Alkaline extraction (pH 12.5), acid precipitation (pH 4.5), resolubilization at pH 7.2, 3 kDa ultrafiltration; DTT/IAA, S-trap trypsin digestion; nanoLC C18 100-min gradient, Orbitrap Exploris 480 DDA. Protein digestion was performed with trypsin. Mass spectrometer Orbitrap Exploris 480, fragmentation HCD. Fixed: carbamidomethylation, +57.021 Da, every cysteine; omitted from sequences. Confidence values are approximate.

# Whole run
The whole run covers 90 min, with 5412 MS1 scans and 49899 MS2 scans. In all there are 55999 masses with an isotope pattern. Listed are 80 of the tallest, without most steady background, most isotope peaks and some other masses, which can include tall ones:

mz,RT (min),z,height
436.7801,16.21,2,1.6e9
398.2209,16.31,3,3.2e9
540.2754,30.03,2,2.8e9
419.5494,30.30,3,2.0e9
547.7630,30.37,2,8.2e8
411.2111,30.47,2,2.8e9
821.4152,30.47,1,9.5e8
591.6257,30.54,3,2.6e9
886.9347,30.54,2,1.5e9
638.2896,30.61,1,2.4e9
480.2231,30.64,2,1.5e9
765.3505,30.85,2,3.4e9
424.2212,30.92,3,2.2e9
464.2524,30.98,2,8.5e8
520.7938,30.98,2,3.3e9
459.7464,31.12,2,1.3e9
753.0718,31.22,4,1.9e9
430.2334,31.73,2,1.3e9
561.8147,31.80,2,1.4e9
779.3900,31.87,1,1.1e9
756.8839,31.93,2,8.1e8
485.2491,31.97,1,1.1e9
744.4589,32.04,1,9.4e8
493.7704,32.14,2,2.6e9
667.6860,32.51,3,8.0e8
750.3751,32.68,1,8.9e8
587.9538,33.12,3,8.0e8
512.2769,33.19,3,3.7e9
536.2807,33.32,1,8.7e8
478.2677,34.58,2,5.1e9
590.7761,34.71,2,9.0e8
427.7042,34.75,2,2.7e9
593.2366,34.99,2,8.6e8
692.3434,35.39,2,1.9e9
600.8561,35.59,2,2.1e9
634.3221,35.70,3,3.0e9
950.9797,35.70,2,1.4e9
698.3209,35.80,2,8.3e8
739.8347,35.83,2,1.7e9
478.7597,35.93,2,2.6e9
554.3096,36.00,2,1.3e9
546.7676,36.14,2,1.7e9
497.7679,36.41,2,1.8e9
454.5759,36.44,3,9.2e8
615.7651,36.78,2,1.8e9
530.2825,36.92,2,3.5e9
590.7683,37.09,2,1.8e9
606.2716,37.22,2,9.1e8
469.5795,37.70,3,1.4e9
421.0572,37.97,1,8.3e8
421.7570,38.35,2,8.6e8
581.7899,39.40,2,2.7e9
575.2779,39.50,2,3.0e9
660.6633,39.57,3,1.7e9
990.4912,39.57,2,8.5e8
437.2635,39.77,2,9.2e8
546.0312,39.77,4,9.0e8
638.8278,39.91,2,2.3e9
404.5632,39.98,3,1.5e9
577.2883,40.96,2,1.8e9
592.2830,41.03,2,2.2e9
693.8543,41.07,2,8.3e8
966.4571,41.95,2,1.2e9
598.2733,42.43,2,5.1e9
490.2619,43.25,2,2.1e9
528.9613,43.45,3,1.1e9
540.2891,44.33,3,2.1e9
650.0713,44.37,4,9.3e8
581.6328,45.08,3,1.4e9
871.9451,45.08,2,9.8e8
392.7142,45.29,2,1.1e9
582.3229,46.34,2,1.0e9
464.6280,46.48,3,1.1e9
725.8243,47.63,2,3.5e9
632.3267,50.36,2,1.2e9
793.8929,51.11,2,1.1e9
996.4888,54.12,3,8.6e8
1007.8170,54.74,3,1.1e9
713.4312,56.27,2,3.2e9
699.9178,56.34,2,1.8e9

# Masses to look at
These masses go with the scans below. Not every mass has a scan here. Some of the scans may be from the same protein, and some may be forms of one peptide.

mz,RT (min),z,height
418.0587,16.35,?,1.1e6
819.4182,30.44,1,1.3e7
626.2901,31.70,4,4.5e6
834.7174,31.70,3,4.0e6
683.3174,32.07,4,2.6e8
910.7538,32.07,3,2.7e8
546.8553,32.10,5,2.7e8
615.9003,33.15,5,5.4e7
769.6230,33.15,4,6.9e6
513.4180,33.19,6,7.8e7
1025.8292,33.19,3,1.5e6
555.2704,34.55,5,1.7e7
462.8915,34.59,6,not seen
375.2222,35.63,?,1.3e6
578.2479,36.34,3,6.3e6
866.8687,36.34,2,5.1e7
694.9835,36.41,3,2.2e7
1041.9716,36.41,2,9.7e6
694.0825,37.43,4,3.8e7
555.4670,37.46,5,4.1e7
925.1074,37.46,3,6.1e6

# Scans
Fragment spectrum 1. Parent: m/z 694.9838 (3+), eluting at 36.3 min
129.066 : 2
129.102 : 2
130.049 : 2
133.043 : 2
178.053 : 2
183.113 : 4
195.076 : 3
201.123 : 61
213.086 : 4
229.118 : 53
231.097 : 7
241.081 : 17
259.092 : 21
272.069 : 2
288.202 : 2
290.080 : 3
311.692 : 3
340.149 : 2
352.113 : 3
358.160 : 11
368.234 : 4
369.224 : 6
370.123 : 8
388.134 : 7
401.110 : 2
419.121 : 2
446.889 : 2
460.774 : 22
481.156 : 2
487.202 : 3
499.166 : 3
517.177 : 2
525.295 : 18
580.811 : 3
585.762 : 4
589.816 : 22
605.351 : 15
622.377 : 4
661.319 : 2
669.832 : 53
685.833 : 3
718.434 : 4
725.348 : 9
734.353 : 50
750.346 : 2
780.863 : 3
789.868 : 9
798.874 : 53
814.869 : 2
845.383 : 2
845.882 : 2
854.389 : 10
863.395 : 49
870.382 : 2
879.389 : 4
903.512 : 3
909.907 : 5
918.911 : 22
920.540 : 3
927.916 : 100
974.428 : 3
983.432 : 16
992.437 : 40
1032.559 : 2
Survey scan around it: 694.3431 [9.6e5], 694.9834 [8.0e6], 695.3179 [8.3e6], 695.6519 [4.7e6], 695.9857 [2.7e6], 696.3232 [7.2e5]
Best match: VEEEEECEEGQIPRPRP, probability 99%
Peak identities: 133.04 is imm. C(cam), 201.12 is a2, 229.12 is b2, 231.10 is EE-28 internal, 241.08 is EE-18 internal, 259.09 is EE internal, 272.07 is EC-18 internal, 290.08 is EC internal, 311.69 is y5^2+, 340.15 is b3-18, 358.16 is b3, 368.23 is y6^2+, 369.22 is y3, 370.12 is EEE-18 internal, 388.13 is EEE internal, 401.11 is EEC-18 internal, 419.12 is EEC internal, 460.77 is y8^2+, 487.20 is b4, 517.18 is EEEE internal, 525.30 is y9^2+, 580.81 is y10-18^2+, 589.82 is y10^2+, 605.35 is y5-17, 622.38 is y5, 661.32 is y11-17^2+, 669.83 is y11^2+, 718.43 is y6-17, 725.35 is y12-18^2+, 734.35 is y12^2+, 789.87 is y13-18^2+, 798.87 is y13^2+, 854.39 is y14-18^2+, 863.40 is y14^2+, 903.51 is y8-17, 918.91 is y15-18^2+, 920.54 is y8, 927.92 is y15^2+, 983.43 is y16-18^2+, 992.44 is y16^2+, 1032.56 is y9-17

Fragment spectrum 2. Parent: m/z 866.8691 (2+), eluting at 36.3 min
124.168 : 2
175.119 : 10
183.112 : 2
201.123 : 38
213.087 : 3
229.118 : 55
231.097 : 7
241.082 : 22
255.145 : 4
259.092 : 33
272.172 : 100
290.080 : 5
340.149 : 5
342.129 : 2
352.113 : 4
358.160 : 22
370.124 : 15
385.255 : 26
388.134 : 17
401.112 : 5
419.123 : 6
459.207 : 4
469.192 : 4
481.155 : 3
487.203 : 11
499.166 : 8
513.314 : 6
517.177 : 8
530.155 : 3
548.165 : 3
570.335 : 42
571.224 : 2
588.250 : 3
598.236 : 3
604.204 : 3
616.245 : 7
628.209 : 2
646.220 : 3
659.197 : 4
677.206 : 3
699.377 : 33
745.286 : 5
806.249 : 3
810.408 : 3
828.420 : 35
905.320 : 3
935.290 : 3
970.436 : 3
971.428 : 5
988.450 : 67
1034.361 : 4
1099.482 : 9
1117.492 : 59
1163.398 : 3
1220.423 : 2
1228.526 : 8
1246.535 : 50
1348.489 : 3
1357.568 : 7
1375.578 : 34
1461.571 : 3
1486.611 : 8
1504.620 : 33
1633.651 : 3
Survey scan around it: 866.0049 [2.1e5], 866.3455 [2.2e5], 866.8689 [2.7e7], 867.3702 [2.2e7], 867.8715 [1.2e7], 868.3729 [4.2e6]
Compared with scan 1, this peptide measures about 350.21 Da lighter. Recurring here: scan 1's b2, b3 and b4. Shifted by that mass: scan 1's y5 to 272.17 (y2 here), y8 to 570.34 (y5 here).
Best match: VEEEEECEEGQIPR, probability 99%
Peak identities: 175.12 is y1, 201.12 is a2, 229.12 is b2, 231.10 is EE-28 internal, 241.08 is EE-18 internal, 255.15 is y2-17, 259.09 is EE internal, 272.17 is y2, 290.08 is EC internal, 340.15 is b3-18, 358.16 is b3, 370.12 is EEE-18 internal, 385.26 is y3, 388.13 is EEE internal, 401.11 is EEC-18 internal, 419.12 is EEC internal, 459.21 is a4, 469.19 is b4-18, 487.20 is b4, 513.31 is y4, 517.18 is EEEE internal, 548.17 is EEEC internal, 570.34 is y5, 588.25 is a5, 598.24 is b5-18, 616.25 is b5, 699.38 is y6, 745.29 is b6, 810.41 is y7-18, 828.42 is y7, 905.32 is b7, 970.44 is y8-18, 971.43 is y8-17, 988.45 is y8, 1034.36 is b8, 1099.48 is y9-18, 1117.49 is y9, 1163.40 is b9, 1220.42 is b10, 1228.53 is y10-18, 1246.54 is y10, 1348.49 is b11, 1357.57 is y11-18, 1375.58 is y11, 1461.57 is b12, 1486.61 is y12-18, 1504.62 is y12, 1633.65 is y13

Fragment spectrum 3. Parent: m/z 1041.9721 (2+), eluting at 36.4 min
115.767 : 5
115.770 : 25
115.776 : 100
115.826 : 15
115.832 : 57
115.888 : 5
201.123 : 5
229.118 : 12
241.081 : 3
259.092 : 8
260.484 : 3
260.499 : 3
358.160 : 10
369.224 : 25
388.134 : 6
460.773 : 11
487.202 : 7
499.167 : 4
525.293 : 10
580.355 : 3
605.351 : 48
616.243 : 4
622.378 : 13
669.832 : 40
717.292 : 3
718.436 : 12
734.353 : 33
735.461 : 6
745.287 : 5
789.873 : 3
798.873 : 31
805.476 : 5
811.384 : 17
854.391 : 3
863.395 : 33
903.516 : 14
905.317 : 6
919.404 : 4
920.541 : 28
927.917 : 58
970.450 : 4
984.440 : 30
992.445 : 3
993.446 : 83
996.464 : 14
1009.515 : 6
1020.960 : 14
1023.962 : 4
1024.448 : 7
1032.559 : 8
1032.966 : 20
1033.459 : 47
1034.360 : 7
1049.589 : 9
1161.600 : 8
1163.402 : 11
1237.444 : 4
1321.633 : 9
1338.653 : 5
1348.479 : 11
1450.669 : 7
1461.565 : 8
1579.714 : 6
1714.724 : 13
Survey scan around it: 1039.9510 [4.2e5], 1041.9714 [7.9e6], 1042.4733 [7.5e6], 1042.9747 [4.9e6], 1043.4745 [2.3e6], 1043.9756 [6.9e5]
Same neutral mass as scan 1, at another charge and at about the same time. The peaks in common include that scan's y8^2+, y9^2+, y11^2+, y12^2+, y13^2+, y14^2+, y15^2+ and y16^2+.
Best match: VEEEEECEEGQIPRPRP, probability 99%
Peak identities: 201.12 is a2, 229.12 is b2, 241.08 is EE-18 internal, 259.09 is EE internal, 358.16 is b3, 369.22 is y3, 388.13 is EEE internal, 460.77 is y8^2+, 487.20 is b4, 525.29 is y9^2+, 605.35 is y5-17, 616.24 is b5, 622.38 is y5, 669.83 is y11^2+, 717.29 is a6, 718.44 is y6-17, 734.35 is y12^2+, 735.46 is y6, 745.29 is b6, 789.87 is y13-18^2+, 798.87 is y13^2+, 854.39 is y14-18^2+, 863.40 is y14^2+, 903.52 is y8-17, 905.32 is b7, 919.40 is y15-17^2+, 920.54 is y8, 927.92 is y15^2+, 984.44 is b16^2+, 992.45 is y16^2+, 1032.56 is y9-17, 1032.97 is p-18^2+, 1033.46 is p-17^2+, 1034.36 is b8, 1049.59 is y9, 1161.60 is y10-17, 1163.40 is b9, 1321.63 is y11-17, 1338.65 is y11, 1348.48 is b11, 1450.67 is y12-17, 1461.57 is b12, 1579.71 is y13-17, 1714.72 is b14

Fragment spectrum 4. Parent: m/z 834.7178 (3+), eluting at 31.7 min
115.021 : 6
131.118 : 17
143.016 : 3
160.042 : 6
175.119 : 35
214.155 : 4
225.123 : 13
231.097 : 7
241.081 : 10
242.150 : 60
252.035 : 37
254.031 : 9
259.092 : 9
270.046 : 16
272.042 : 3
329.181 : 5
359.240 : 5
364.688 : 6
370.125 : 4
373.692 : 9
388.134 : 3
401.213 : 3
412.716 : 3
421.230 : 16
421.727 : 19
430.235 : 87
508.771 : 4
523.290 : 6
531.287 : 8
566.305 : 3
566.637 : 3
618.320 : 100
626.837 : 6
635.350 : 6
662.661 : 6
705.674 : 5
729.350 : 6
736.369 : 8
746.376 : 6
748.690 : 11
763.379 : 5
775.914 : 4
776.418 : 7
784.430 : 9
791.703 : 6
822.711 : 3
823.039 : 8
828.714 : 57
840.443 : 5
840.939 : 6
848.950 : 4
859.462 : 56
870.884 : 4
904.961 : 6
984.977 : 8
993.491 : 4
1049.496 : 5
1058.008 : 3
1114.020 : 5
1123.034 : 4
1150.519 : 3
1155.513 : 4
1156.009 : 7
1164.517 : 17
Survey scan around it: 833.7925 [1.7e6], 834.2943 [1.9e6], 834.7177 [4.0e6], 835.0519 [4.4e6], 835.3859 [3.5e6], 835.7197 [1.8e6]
Best match: EEEECEEGQIPRPRPQHPER, probability 99%
Peak identities: 175.12 is y1, 231.10 is a2, 241.08 is b2-18, 259.09 is b2, 370.13 is b3-18, 388.13 is b3, 401.21 is y3, 508.77 is y8^2+, 626.84 is y10-17^2+, 635.35 is y10^2+, 705.67 is y17^3+, 748.69 is y18^3+, 763.38 is y6, 775.91 is y13-17^2+, 776.42 is y13-17^2+ iso1, 784.43 is y13^2+, 791.70 is y19^3+, 828.71 is p-18^3+, 840.44 is y14-17^2+, 840.94 is y14-17^2+ iso1, 848.95 is y14^2+, 904.96 is y15-17^2+, 984.98 is y16-17^2+, 993.49 is y16^2+, 1049.50 is y17-17^2+, 1058.01 is y17^2+, 1114.02 is y18-17^2+, 1155.51 is b19-18^2+, 1156.01 is b19-17^2+, 1164.52 is b19^2+

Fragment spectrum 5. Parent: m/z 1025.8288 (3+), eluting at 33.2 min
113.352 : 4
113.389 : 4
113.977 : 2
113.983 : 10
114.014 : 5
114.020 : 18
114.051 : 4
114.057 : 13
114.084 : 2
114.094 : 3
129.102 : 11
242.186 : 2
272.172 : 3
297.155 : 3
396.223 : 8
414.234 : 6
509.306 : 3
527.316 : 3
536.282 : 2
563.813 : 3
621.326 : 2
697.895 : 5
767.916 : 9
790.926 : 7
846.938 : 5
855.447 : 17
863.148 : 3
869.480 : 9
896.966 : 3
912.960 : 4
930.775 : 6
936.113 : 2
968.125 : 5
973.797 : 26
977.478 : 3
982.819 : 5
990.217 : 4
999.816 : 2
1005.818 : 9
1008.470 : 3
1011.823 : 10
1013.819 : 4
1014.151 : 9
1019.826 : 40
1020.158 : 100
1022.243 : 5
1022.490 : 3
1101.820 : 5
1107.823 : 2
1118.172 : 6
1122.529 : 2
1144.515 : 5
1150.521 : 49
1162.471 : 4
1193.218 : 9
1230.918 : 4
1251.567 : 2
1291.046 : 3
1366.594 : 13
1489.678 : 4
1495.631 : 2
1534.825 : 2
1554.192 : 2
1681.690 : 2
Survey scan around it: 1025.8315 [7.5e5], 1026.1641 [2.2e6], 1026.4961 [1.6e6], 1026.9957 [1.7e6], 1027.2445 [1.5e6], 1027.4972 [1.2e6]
Best match: ERQQHGEKEEDEGEQPRPFPFPRPR, probability 90%
Peak identities: 272.17 is y2, 697.90 is y11^2+, 790.93 is y13^2+, 846.94 is y14-17^2+, 855.45 is y14^2+, 912.96 is y15^2+, 977.48 is y16^2+, 982.82 is y24^3+, 1019.83 is p-18^3+, 1020.16 is p-17^3+, 1122.53 is b9, 1251.57 is b10, 1366.59 is b11, 1495.63 is b12, 1681.69 is b14

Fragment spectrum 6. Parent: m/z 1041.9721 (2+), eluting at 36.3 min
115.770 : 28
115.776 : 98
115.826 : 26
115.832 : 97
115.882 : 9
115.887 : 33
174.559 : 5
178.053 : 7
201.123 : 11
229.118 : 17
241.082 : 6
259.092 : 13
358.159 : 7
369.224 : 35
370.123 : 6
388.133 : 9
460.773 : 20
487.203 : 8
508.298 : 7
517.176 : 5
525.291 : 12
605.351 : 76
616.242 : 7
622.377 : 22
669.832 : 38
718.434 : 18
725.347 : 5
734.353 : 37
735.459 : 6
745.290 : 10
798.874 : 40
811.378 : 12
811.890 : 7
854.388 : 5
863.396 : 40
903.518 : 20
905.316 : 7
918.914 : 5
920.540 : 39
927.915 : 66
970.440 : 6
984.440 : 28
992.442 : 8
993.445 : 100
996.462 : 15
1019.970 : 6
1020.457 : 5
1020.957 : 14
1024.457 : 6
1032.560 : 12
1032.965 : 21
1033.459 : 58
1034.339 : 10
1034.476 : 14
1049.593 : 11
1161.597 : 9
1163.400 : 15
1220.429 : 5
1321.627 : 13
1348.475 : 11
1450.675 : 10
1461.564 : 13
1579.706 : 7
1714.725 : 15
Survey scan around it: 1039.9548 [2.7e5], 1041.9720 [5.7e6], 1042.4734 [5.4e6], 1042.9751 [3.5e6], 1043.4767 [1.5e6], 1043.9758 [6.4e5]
Same precursor as scan 3 and at about the same time. Recurring here: that scan's y9, y9^2+, y11^2+, y12^2+, y13^2+, y14^2+, y15^2+ and y16^2+.
Best match: VEEEEECEEGQIPRPRP, probability 99%
Peak identities: 201.12 is a2, 229.12 is b2, 241.08 is EE-18 internal, 259.09 is EE internal, 358.16 is b3, 369.22 is y3, 370.12 is EEE-18 internal, 388.13 is EEE internal, 460.77 is y8^2+, 487.20 is b4, 508.30 is y4-17, 517.18 is EEEE internal, 525.29 is y9^2+, 605.35 is y5-17, 616.24 is b5, 622.38 is y5, 669.83 is y11^2+, 718.43 is y6-17, 725.35 is y12-18^2+, 734.35 is y12^2+, 735.46 is y6, 745.29 is b6, 798.87 is y13^2+, 854.39 is y14-18^2+, 863.40 is y14^2+, 903.52 is y8-17, 905.32 is b7, 918.91 is y15-18^2+, 920.54 is y8, 927.92 is y15^2+, 984.44 is b16^2+, 992.44 is y16^2+, 1032.56 is y9-17, 1032.97 is p-18^2+, 1033.46 is p-17^2+, 1049.59 is y9, 1161.60 is y10-17, 1163.40 is b9, 1220.43 is b10, 1321.63 is y11-17, 1348.48 is b11, 1450.68 is y12-17, 1461.56 is b12, 1579.71 is y13-17, 1714.73 is b14

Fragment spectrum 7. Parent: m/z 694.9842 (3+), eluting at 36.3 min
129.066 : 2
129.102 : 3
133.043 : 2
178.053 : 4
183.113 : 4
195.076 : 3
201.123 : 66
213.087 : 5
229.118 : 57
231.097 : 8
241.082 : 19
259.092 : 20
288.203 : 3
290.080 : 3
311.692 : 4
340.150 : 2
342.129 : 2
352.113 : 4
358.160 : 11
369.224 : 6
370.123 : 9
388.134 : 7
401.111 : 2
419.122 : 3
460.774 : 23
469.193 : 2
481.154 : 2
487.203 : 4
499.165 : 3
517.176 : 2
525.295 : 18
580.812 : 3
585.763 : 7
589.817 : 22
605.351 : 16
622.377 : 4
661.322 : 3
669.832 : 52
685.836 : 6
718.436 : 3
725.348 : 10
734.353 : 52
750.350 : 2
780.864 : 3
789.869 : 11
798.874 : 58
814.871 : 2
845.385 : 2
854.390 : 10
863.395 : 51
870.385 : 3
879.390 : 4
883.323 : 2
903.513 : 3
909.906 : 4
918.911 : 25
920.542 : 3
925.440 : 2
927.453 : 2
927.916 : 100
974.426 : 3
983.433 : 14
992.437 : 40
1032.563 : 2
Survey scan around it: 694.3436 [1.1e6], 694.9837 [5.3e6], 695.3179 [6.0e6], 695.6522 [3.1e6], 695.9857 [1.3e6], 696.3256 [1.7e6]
The same neutral mass as scan 3, in a different charge state and at about the same time. The peaks in common include scan 3's y8^2+, y9^2+, y11^2+, y12^2+, y13^2+, y14^2+, y15^2+ and y16^2+.
Best match: VEEEEECEEGQIPRPRP, probability 99%
Peak identities: 133.04 is imm. C(cam), 201.12 is a2, 229.12 is b2, 231.10 is EE-28 internal, 241.08 is EE-18 internal, 259.09 is EE internal, 290.08 is EC internal, 311.69 is y5^2+, 340.15 is b3-18, 358.16 is b3, 369.22 is y3, 370.12 is EEE-18 internal, 388.13 is EEE internal, 401.11 is EEC-18 internal, 419.12 is EEC internal, 460.77 is y8^2+, 469.19 is b4-18, 487.20 is b4, 517.18 is EEEE internal, 525.30 is y9^2+, 580.81 is y10-18^2+, 589.82 is y10^2+, 605.35 is y5-17, 622.38 is y5, 661.32 is y11-17^2+, 669.83 is y11^2+, 718.44 is y6-17, 725.35 is y12-18^2+, 734.35 is y12^2+, 789.87 is y13-18^2+, 798.87 is y13^2+, 854.39 is y14-18^2+, 863.40 is y14^2+, 903.51 is y8-17, 918.91 is y15-18^2+, 920.54 is y8, 927.92 is y15^2+, 983.43 is y16-18^2+, 992.44 is y16^2+, 1032.56 is y9-17

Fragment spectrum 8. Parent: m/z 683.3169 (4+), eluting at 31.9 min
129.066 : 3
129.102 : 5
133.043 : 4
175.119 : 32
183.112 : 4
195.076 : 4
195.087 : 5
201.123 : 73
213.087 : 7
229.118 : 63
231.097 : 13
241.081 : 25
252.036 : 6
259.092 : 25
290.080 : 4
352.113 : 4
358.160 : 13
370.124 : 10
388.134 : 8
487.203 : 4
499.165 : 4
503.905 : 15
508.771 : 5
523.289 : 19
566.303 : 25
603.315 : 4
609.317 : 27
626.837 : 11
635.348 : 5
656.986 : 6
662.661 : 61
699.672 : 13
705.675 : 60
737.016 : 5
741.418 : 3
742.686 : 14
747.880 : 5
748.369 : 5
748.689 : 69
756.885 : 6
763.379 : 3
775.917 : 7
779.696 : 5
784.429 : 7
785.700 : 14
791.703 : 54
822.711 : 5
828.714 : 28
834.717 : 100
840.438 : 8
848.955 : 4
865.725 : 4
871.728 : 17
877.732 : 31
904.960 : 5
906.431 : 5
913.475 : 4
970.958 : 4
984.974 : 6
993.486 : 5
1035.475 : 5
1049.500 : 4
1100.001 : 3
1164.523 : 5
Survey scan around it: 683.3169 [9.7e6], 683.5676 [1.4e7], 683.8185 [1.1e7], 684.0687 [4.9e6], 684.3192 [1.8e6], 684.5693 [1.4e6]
Relative to scan 4, this peptide measures about 228.11 Da heavier. Recurring here: that scan's y8^2+, y10^2+, y13^2+, y14^2+, y16^2+, y17^3+, y18^3+ and y19^3+. Moved by the same mass: that scan's b2 to 487.20 (b4 here).
Best match: VEEEEECEEGQIPRPRPQHPER, probability 99%
Peak identities: 133.04 is imm. C(cam), 175.12 is y1, 201.12 is a2, 229.12 is b2, 231.10 is EE-28 internal, 241.08 is EE-18 internal, 259.09 is EE internal, 290.08 is EC internal, 358.16 is b3, 370.12 is EEE-18 internal, 388.13 is EEE internal, 487.20 is b4, 508.77 is y8^2+, 523.29 is y13^3+, 566.30 is y14^3+, 609.32 is y15^3+, 626.84 is y10-17^2+, 635.35 is y10^2+, 662.66 is y16^3+, 705.68 is y17^3+, 748.69 is y18^3+, 763.38 is y6, 775.92 is y13-17^2+, 784.43 is y13^2+, 791.70 is y19^3+, 834.72 is y20^3+, 840.44 is y14-17^2+, 848.96 is y14^2+, 877.73 is y21^3+, 904.96 is y15-17^2+, 913.48 is y15^2+, 984.97 is y16-17^2+, 993.49 is y16^2+, 1049.50 is y17-17^2+

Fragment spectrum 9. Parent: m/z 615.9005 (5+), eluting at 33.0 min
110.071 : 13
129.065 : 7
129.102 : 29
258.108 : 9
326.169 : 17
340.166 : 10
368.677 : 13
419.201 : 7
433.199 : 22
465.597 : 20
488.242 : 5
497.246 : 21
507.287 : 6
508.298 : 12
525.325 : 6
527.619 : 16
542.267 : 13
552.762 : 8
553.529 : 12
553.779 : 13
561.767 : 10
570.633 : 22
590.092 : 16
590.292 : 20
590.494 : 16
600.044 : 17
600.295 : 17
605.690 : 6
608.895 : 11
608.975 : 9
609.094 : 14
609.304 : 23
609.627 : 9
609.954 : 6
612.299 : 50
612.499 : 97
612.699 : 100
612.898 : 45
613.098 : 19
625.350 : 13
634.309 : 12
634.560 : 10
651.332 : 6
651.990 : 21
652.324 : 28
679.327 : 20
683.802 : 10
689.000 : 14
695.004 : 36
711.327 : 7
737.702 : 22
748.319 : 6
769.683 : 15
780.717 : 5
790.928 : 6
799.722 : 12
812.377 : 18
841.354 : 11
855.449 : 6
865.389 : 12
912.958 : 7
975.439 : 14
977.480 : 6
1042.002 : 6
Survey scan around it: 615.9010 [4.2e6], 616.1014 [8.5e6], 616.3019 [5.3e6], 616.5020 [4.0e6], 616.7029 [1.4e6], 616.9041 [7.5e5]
The same neutral mass as scan 5, in a different charge state and at about the same time. Recurring here: that scan's y13^2+, y14^2+, y15^2+ and y16^2+.
Best match: ERQQHGEKEEDEGEQPRPFPFPRPR, probability 99%
Peak identities: 110.07 is imm. H, 340.17 is b5^2+, 368.68 is b6^2+, 433.20 is b7^2+, 465.60 is y11^3+, 488.24 is b8-18^2+, 497.25 is b8^2+, 507.29 is y8^2+, 508.30 is y4-17, 525.33 is y4, 527.62 is y13^3+, 542.27 is b4, 552.76 is b9-18^2+, 561.77 is b9^2+, 570.63 is y14^3+, 590.09 is y24^5+, 590.29 is y24^5+ iso1, 590.49 is y24^5+ iso2, 608.98 is y15^3+, 612.30 is p-18^5+, 612.50 is p-17^5+, 612.70 is p-17^5+ iso1, 612.90 is p-17^5+ iso2, 613.10 is p-17^5+ iso3, 625.35 is y10-17^2+, 651.33 is a5, 651.99 is y16^3+, 652.32 is y16^3+ iso1, 679.33 is b5, 683.80 is b11^2+, 695.00 is y17^3+, 737.70 is y18^3+, 748.32 is b12^2+, 769.68 is b19^3+, 780.72 is y19^3+, 790.93 is y13^2+, 799.72 is y20^3+, 841.35 is b14^2+, 855.45 is y14^2+, 865.39 is b7, 912.96 is y15^2+, 977.48 is y16^2+, 1042.00 is y17^2+
Apparently also in the isolation window: AGEYTDYASQK, charge 2, m/z 616.77; its peaks: 129.07 is b2, 258.11 is b3, 711.33 is y6, 812.38 is y7, 975.44 is y8

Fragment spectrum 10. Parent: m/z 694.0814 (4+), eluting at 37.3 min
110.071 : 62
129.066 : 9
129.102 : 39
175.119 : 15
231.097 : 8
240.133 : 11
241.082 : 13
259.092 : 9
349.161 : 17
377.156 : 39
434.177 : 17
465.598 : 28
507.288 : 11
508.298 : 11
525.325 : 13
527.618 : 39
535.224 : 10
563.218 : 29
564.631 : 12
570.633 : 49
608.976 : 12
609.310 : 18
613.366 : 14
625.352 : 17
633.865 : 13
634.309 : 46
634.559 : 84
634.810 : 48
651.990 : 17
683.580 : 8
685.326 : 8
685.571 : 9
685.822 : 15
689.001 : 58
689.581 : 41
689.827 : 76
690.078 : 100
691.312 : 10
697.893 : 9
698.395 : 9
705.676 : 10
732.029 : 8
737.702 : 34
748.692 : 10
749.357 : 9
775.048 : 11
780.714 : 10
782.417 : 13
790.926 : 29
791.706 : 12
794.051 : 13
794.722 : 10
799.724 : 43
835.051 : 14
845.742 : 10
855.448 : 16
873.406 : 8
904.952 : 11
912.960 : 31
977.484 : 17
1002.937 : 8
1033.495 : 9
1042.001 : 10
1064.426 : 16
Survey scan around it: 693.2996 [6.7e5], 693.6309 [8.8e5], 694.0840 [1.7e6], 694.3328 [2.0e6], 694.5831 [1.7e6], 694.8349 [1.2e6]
Relative to scan 5, this peptide measures about 302.17 Da lighter. The peaks in common include scan 5's y11^2+, y13^2+, y14^2+, y15^2+ and y16^2+. Moved by the same mass: scan 5's b11 to 1064.43 (b9 here).
Best match: [Gln->pyro-Glu]-QQHGEKEEDEGEQPRPFPFPRPR, probability 99%
Peak identities: 110.07 is imm. H, 175.12 is y1, 231.10 is EE-28 internal, 241.08 is EE-18 internal, 259.09 is EE internal, 349.16 is a3, 377.16 is b3, 434.18 is b4, 465.60 is y11^3+, 507.29 is y8^2+, 508.30 is y4-17, 525.33 is y4, 527.62 is y13^3+, 535.22 is a5, 563.22 is b5, 570.63 is y14^3+, 608.98 is y15^3+, 609.31 is y15^3+ iso1, 625.35 is y10-17^2+, 633.87 is y10^2+, 634.31 is y21^4+, 634.56 is y21^4+ iso1, 634.81 is y21^4+ iso2, 651.99 is y16^3+, 689.58 is p-18^4+, 689.83 is p-17^4+, 690.08 is p-17^4+ iso1, 691.31 is b6, 697.89 is y11^2+, 698.40 is y11^2+ iso1, 737.70 is y18^3+, 780.71 is y19^3+, 782.42 is y13-17^2+, 790.93 is y13^2+, 799.72 is y20^3+, 855.45 is y14^2+, 912.96 is y15^2+, 977.48 is y16^2+, 1002.94 is b17^2+, 1033.50 is y17-17^2+, 1042.00 is y17^2+, 1064.43 is b9

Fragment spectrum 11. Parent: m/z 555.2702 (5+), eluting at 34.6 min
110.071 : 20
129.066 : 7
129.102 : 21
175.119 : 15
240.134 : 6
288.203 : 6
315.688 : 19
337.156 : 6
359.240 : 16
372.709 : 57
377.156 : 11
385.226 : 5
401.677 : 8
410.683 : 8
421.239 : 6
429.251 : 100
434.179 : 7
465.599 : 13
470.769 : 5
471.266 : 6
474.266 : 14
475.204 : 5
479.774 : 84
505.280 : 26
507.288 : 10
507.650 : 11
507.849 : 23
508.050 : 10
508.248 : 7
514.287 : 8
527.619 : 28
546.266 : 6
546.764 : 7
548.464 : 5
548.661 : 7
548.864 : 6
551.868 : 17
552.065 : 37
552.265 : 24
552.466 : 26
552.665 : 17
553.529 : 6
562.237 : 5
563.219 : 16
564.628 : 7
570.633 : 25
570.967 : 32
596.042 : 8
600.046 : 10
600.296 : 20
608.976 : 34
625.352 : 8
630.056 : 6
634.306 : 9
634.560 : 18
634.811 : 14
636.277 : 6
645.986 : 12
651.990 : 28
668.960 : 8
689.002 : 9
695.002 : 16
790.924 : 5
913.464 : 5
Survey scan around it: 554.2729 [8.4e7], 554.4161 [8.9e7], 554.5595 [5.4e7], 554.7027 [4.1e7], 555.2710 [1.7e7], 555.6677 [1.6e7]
Best match: QQHGEKE[Dehydrated]EDEGEQPRPFPFPRPR, probability 10%; or QQHGEKEE[Dehydrated]DEGEQPRPFPFPRPR, probability 10%; or QQHGEKEED[Dehydrated]EGEQPRPFPFPRPR, probability 10%; or QQHGEKEEDE[Dehydrated]GEQPRPFPFPRPR, probability 10%
Peak identities (top candidate): 110.07 is imm. H, 175.12 is y1, 377.16 is b3-17, 385.23 is y6^2+, 401.68 is b7-17^2+, 434.18 is b4-17, 465.60 is y11^3+, 507.29 is y8^2+, 527.62 is y13^3+, 551.87 is p-17^5+, 552.07 is p-17^5+ iso1, 552.27 is p-17^5+ iso2, 552.47 is p-17^5+ iso3, 562.24 is b5-18, 563.22 is b5-17, 570.63 is y14^3+, 570.97 is y14^3+ iso1, 608.98 is y15^3+, 625.35 is y10-17^2+, 651.99 is y16^3+, 689.00 is y17^3+, 790.92 is y13^2+

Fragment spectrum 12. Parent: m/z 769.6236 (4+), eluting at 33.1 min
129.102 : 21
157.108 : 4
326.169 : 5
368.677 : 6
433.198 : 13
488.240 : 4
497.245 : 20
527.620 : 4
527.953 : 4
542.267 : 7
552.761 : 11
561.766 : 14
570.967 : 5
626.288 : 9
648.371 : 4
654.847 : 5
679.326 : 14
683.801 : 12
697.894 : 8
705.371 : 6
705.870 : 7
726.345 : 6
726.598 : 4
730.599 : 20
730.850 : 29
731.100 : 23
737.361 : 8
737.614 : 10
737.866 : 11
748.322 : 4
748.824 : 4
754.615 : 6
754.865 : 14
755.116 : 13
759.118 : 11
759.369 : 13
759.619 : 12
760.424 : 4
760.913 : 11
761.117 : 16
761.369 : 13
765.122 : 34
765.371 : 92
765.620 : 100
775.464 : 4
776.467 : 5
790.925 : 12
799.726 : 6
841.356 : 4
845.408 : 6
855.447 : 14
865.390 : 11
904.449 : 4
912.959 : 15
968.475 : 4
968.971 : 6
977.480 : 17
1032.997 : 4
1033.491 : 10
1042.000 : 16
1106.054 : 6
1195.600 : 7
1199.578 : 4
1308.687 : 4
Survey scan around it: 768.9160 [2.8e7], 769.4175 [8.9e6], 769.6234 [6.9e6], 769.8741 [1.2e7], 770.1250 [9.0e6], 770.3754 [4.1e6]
Same neutral mass as scan 5, at another charge and at about the same time. Shared peaks include scan 5's y11^2+, y13^2+, y14^2+, y15^2+ and y16^2+.
Best match: ERQQHGEKEEDEGEQPRPFPFPRPR, probability 90%
Peak identities: 157.11 is y1-18, 368.68 is b6^2+, 433.20 is b7^2+, 488.24 is b8-18^2+, 497.25 is b8^2+, 527.62 is y13^3+, 527.95 is y13^3+ iso1, 542.27 is b4, 552.76 is b9-18^2+, 561.77 is b9^2+, 626.29 is b10^2+, 679.33 is b5, 683.80 is b11^2+, 697.89 is y11^2+, 737.36 is y24^4+, 737.61 is y24^4+ iso1, 737.87 is y24^4+ iso2, 748.32 is b12^2+, 748.82 is b12^2+ iso1, 765.12 is p-18^4+, 765.37 is p-17^4+, 765.62 is p-17^4+ iso1, 790.93 is y13^2+, 799.73 is y20^3+, 841.36 is b14^2+, 845.41 is y21^3+, 855.45 is y14^2+, 865.39 is b7, 904.45 is y15-17^2+, 912.96 is y15^2+, 968.48 is y16-18^2+, 968.97 is y16-17^2+, 977.48 is y16^2+, 1033.00 is y17-18^2+, 1033.49 is y17-17^2+, 1042.00 is y17^2+, 1106.05 is y18^2+

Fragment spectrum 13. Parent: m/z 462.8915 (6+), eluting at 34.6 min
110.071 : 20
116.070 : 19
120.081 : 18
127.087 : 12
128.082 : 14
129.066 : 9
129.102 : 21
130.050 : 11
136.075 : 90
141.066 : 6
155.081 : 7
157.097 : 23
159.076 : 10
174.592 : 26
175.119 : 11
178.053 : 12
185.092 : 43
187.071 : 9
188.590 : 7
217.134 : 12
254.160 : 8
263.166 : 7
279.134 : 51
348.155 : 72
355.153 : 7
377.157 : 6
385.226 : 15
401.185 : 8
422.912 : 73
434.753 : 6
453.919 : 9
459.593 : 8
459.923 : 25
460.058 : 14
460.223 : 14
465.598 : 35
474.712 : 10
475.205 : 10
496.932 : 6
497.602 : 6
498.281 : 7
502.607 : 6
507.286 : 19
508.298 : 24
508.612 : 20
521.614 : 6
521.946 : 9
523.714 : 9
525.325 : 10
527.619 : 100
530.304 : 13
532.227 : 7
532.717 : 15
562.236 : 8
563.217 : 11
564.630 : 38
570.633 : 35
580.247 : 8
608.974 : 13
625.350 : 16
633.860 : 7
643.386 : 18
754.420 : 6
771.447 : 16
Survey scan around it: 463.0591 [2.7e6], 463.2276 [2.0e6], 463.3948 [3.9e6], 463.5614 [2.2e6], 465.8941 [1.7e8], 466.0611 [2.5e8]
Best match: QQHGEKE[Dehydrated]EDEGEQPRPFPFPRPR, probability 35%; or QQHGEKEE[Dehydrated]DEGEQPRPFPFPRPR, probability 35%; or QQHGEKEED[Dehydrated]EGEQPRPFPFPRPR, probability 10%
Peak identities (top candidate): 110.07 is imm. H, 120.08 is imm. F, 159.08 is GE-28 internal, 175.12 is y1, 187.07 is GE internal, 188.59 is b3-18^2+, 254.16 is y2-18, 263.17 is y4^2+, 355.15 is b9^3+, 377.16 is b3-17, 385.23 is y6^2+, 401.19 is b7-18^2+, 422.91 is y10^3+, 460.06 is p-17^6+, 460.22 is p-17^6+ iso1, 465.60 is y11^3+, 474.71 is b8^2+, 498.28 is PRPF internal, 507.29 is y8^2+, 508.30 is y4-17, 508.61 is y12^3+, 523.71 is b9-17^2+, 525.33 is y4, 527.62 is y13^3+, 532.23 is b9^2+, 562.24 is b5-18, 563.22 is b5-17, 570.63 is y14^3+, 580.25 is b5, 608.97 is y15^3+, 625.35 is y10-17^2+, 633.86 is y10^2+

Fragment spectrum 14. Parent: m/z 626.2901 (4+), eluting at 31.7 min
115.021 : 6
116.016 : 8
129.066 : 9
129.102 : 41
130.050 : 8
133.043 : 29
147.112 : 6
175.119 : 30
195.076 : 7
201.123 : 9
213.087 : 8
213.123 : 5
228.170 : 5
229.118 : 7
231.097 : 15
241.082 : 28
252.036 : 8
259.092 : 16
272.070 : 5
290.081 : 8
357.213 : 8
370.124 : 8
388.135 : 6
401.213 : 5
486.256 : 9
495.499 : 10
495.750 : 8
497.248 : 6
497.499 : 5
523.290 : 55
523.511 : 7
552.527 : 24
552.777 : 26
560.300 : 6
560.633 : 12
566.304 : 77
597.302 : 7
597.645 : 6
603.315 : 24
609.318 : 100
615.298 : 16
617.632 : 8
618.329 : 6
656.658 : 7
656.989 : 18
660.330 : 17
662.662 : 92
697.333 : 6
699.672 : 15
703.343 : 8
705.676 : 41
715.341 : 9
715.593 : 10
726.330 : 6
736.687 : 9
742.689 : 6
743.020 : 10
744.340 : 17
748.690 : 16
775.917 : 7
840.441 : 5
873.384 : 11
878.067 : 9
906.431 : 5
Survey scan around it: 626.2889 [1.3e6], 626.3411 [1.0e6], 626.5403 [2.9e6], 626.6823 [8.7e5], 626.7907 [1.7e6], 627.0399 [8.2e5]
The same neutral mass as scan 4, in a different charge state and at about the same time. Shared peaks include that scan's b2, b3, y1, y3, y17^3+ and y18^3+.
Best match: EEEECEEGQIPRPRPQHPER, probability 90%
Peak identities: 133.04 is imm. C(cam), 175.12 is y1, 231.10 is a2, 241.08 is b2-18, 259.09 is b2, 272.07 is EC-18 internal, 290.08 is EC internal, 370.12 is b3-18, 388.14 is b3, 401.21 is y3, 523.29 is y13^3+, 566.30 is y14^3+, 609.32 is y15^3+, 662.66 is y16^3+, 705.68 is y17^3+, 748.69 is y18^3+, 775.92 is y13-17^2+, 840.44 is y14-17^2+

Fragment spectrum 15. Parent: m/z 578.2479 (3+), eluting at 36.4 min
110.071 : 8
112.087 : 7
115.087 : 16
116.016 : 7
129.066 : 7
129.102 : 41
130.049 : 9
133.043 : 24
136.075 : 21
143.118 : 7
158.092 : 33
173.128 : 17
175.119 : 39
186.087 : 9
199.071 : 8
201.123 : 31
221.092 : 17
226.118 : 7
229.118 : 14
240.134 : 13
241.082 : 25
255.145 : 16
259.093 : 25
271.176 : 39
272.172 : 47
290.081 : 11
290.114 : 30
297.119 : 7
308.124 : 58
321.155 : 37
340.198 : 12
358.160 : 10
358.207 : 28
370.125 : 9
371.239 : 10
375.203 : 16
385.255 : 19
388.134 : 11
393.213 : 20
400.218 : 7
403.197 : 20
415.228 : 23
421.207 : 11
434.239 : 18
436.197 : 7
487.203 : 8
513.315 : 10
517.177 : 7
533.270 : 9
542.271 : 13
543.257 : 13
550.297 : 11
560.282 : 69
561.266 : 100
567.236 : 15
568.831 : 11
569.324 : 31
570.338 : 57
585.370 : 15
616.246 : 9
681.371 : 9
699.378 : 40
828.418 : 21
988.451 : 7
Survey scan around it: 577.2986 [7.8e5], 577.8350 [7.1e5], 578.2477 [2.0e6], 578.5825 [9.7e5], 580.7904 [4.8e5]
The same neutral mass as scan 2, in a different charge state and at about the same time. Recurring here: scan 2's y1, y2, y3, y4, y5, y6, y7 and y8.
Best match: VEEEEECEEGQIPR, probability 99%
Peak identities: 112.09 is imm. R-17, 133.04 is imm. C(cam), 158.09 is y1-17, 175.12 is y1, 201.12 is a2, 229.12 is b2, 255.15 is y2-17, 272.17 is y2, 358.16 is b3, 370.13 is EEE-18 internal, 385.26 is y3, 388.13 is EEE internal, 487.20 is b4, 513.32 is y4, 517.18 is EEEE internal, 570.34 is y5, 616.25 is b5, 681.37 is y6-18, 699.38 is y6, 828.42 is y7, 988.45 is y8

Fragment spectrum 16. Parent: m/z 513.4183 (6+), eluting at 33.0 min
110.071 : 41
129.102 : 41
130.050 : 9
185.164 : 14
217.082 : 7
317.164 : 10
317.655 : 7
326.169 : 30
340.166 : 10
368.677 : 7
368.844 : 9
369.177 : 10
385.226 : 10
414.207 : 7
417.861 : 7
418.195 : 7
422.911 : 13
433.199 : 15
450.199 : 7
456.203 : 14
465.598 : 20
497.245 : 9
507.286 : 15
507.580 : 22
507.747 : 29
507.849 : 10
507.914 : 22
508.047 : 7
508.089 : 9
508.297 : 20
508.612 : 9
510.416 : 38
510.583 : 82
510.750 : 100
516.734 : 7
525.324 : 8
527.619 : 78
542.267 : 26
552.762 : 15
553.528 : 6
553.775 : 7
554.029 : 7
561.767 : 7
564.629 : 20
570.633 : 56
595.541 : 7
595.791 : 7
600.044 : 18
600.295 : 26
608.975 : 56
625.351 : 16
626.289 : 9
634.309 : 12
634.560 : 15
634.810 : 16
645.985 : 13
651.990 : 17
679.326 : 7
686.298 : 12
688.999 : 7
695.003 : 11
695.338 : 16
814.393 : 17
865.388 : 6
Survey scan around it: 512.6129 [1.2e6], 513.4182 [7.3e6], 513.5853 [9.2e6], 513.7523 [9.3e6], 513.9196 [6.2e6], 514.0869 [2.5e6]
The same neutral mass as scan 9, at another charge and at about the same time. The peaks in common include scan 9's y4, y8^2+, y11^3+, y13^3+, y14^3+, y15^3+, y16^3+ and y17^3+.
Best match: ERQQHGEKEEDEGEQPRPFPFPRPR, probability 99%
Peak identities: 110.07 is imm. H, 340.17 is b5^2+, 368.68 is b6^2+, 385.23 is y6^2+, 414.21 is b3, 417.86 is b10^3+, 418.20 is b10^3+ iso1, 422.91 is y10^3+, 433.20 is b7^2+, 456.20 is b11^3+, 465.60 is y11^3+, 497.25 is b8^2+, 507.29 is y8^2+, 508.30 is y4-17, 508.61 is y12^3+, 510.42 is p-18^6+, 510.58 is p-17^6+, 510.75 is p-17^6+ iso1, 525.32 is y4, 527.62 is y13^3+, 542.27 is b4, 552.76 is b9-18^2+, 561.77 is b9^2+, 570.63 is y14^3+, 608.98 is y15^3+, 625.35 is y10-17^2+, 626.29 is b10^2+, 651.99 is y16^3+, 679.33 is b5, 695.00 is y17^3+, 695.34 is y17^3+ iso1, 865.39 is b7

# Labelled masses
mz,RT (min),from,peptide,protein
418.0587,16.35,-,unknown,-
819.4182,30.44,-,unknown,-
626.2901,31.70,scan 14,EEEECEEGQIPRPRPQHPER,CG-1
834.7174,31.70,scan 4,EEEECEEGQIPRPRPQHPER,CG-1
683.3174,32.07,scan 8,VEEEEECEEGQIPRPRPQHPER,CG-1
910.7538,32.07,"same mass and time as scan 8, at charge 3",VEEEEECEEGQIPRPRPQHPER,CG-1
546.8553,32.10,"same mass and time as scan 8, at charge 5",VEEEEECEEGQIPRPRPQHPER,CG-1
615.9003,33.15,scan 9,ERQQHGEKEEDEGEQPRPFPFPRPR,CG-1
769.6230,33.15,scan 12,ERQQHGEKEEDEGEQPRPFPFPRPR,CG-1
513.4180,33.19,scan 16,ERQQHGEKEEDEGEQPRPFPFPRPR,CG-1
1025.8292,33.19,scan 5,ERQQHGEKEEDEGEQPRPFPFPRPR,CG-1
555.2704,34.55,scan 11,QQHGEKE[Dehydrated]EDEGEQPRPFPFPRPR (only a guess),"CG-1, if the peptide is right"
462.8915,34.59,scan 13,QQHGEKE[Dehydrated]EDEGEQPRPFPFPRPR (only a guess),"CG-1, if the peptide is right"
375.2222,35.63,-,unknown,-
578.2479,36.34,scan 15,VEEEEECEEGQIPR,CG-1
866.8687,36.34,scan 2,VEEEEECEEGQIPR,CG-1
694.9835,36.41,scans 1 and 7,VEEEEECEEGQIPRPRP,CG-1
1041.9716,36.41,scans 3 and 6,VEEEEECEEGQIPRPRP,CG-1
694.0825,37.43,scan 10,[Gln->pyro-Glu]-QQHGEKEEDEGEQPRPFPFPRPR,CG-1
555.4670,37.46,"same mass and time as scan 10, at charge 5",[Gln->pyro-Glu]-QQHGEKEEDEGEQPRPFPFPRPR,CG-1
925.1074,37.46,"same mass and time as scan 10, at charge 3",[Gln->pyro-Glu]-QQHGEKEEDEGEQPRPFPFPRPR,CG-1

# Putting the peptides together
- Scans 1, 2, 3, 4, 5, 6, 7, 8, 9, 10, 12, 14, 15 and 16: 6 peptides of Beta-conglycinin alpha' subunit (CG-1, P11827). These scans cover residues 63-109 of its 621 residues. Scans 11 and 13 may belong here too.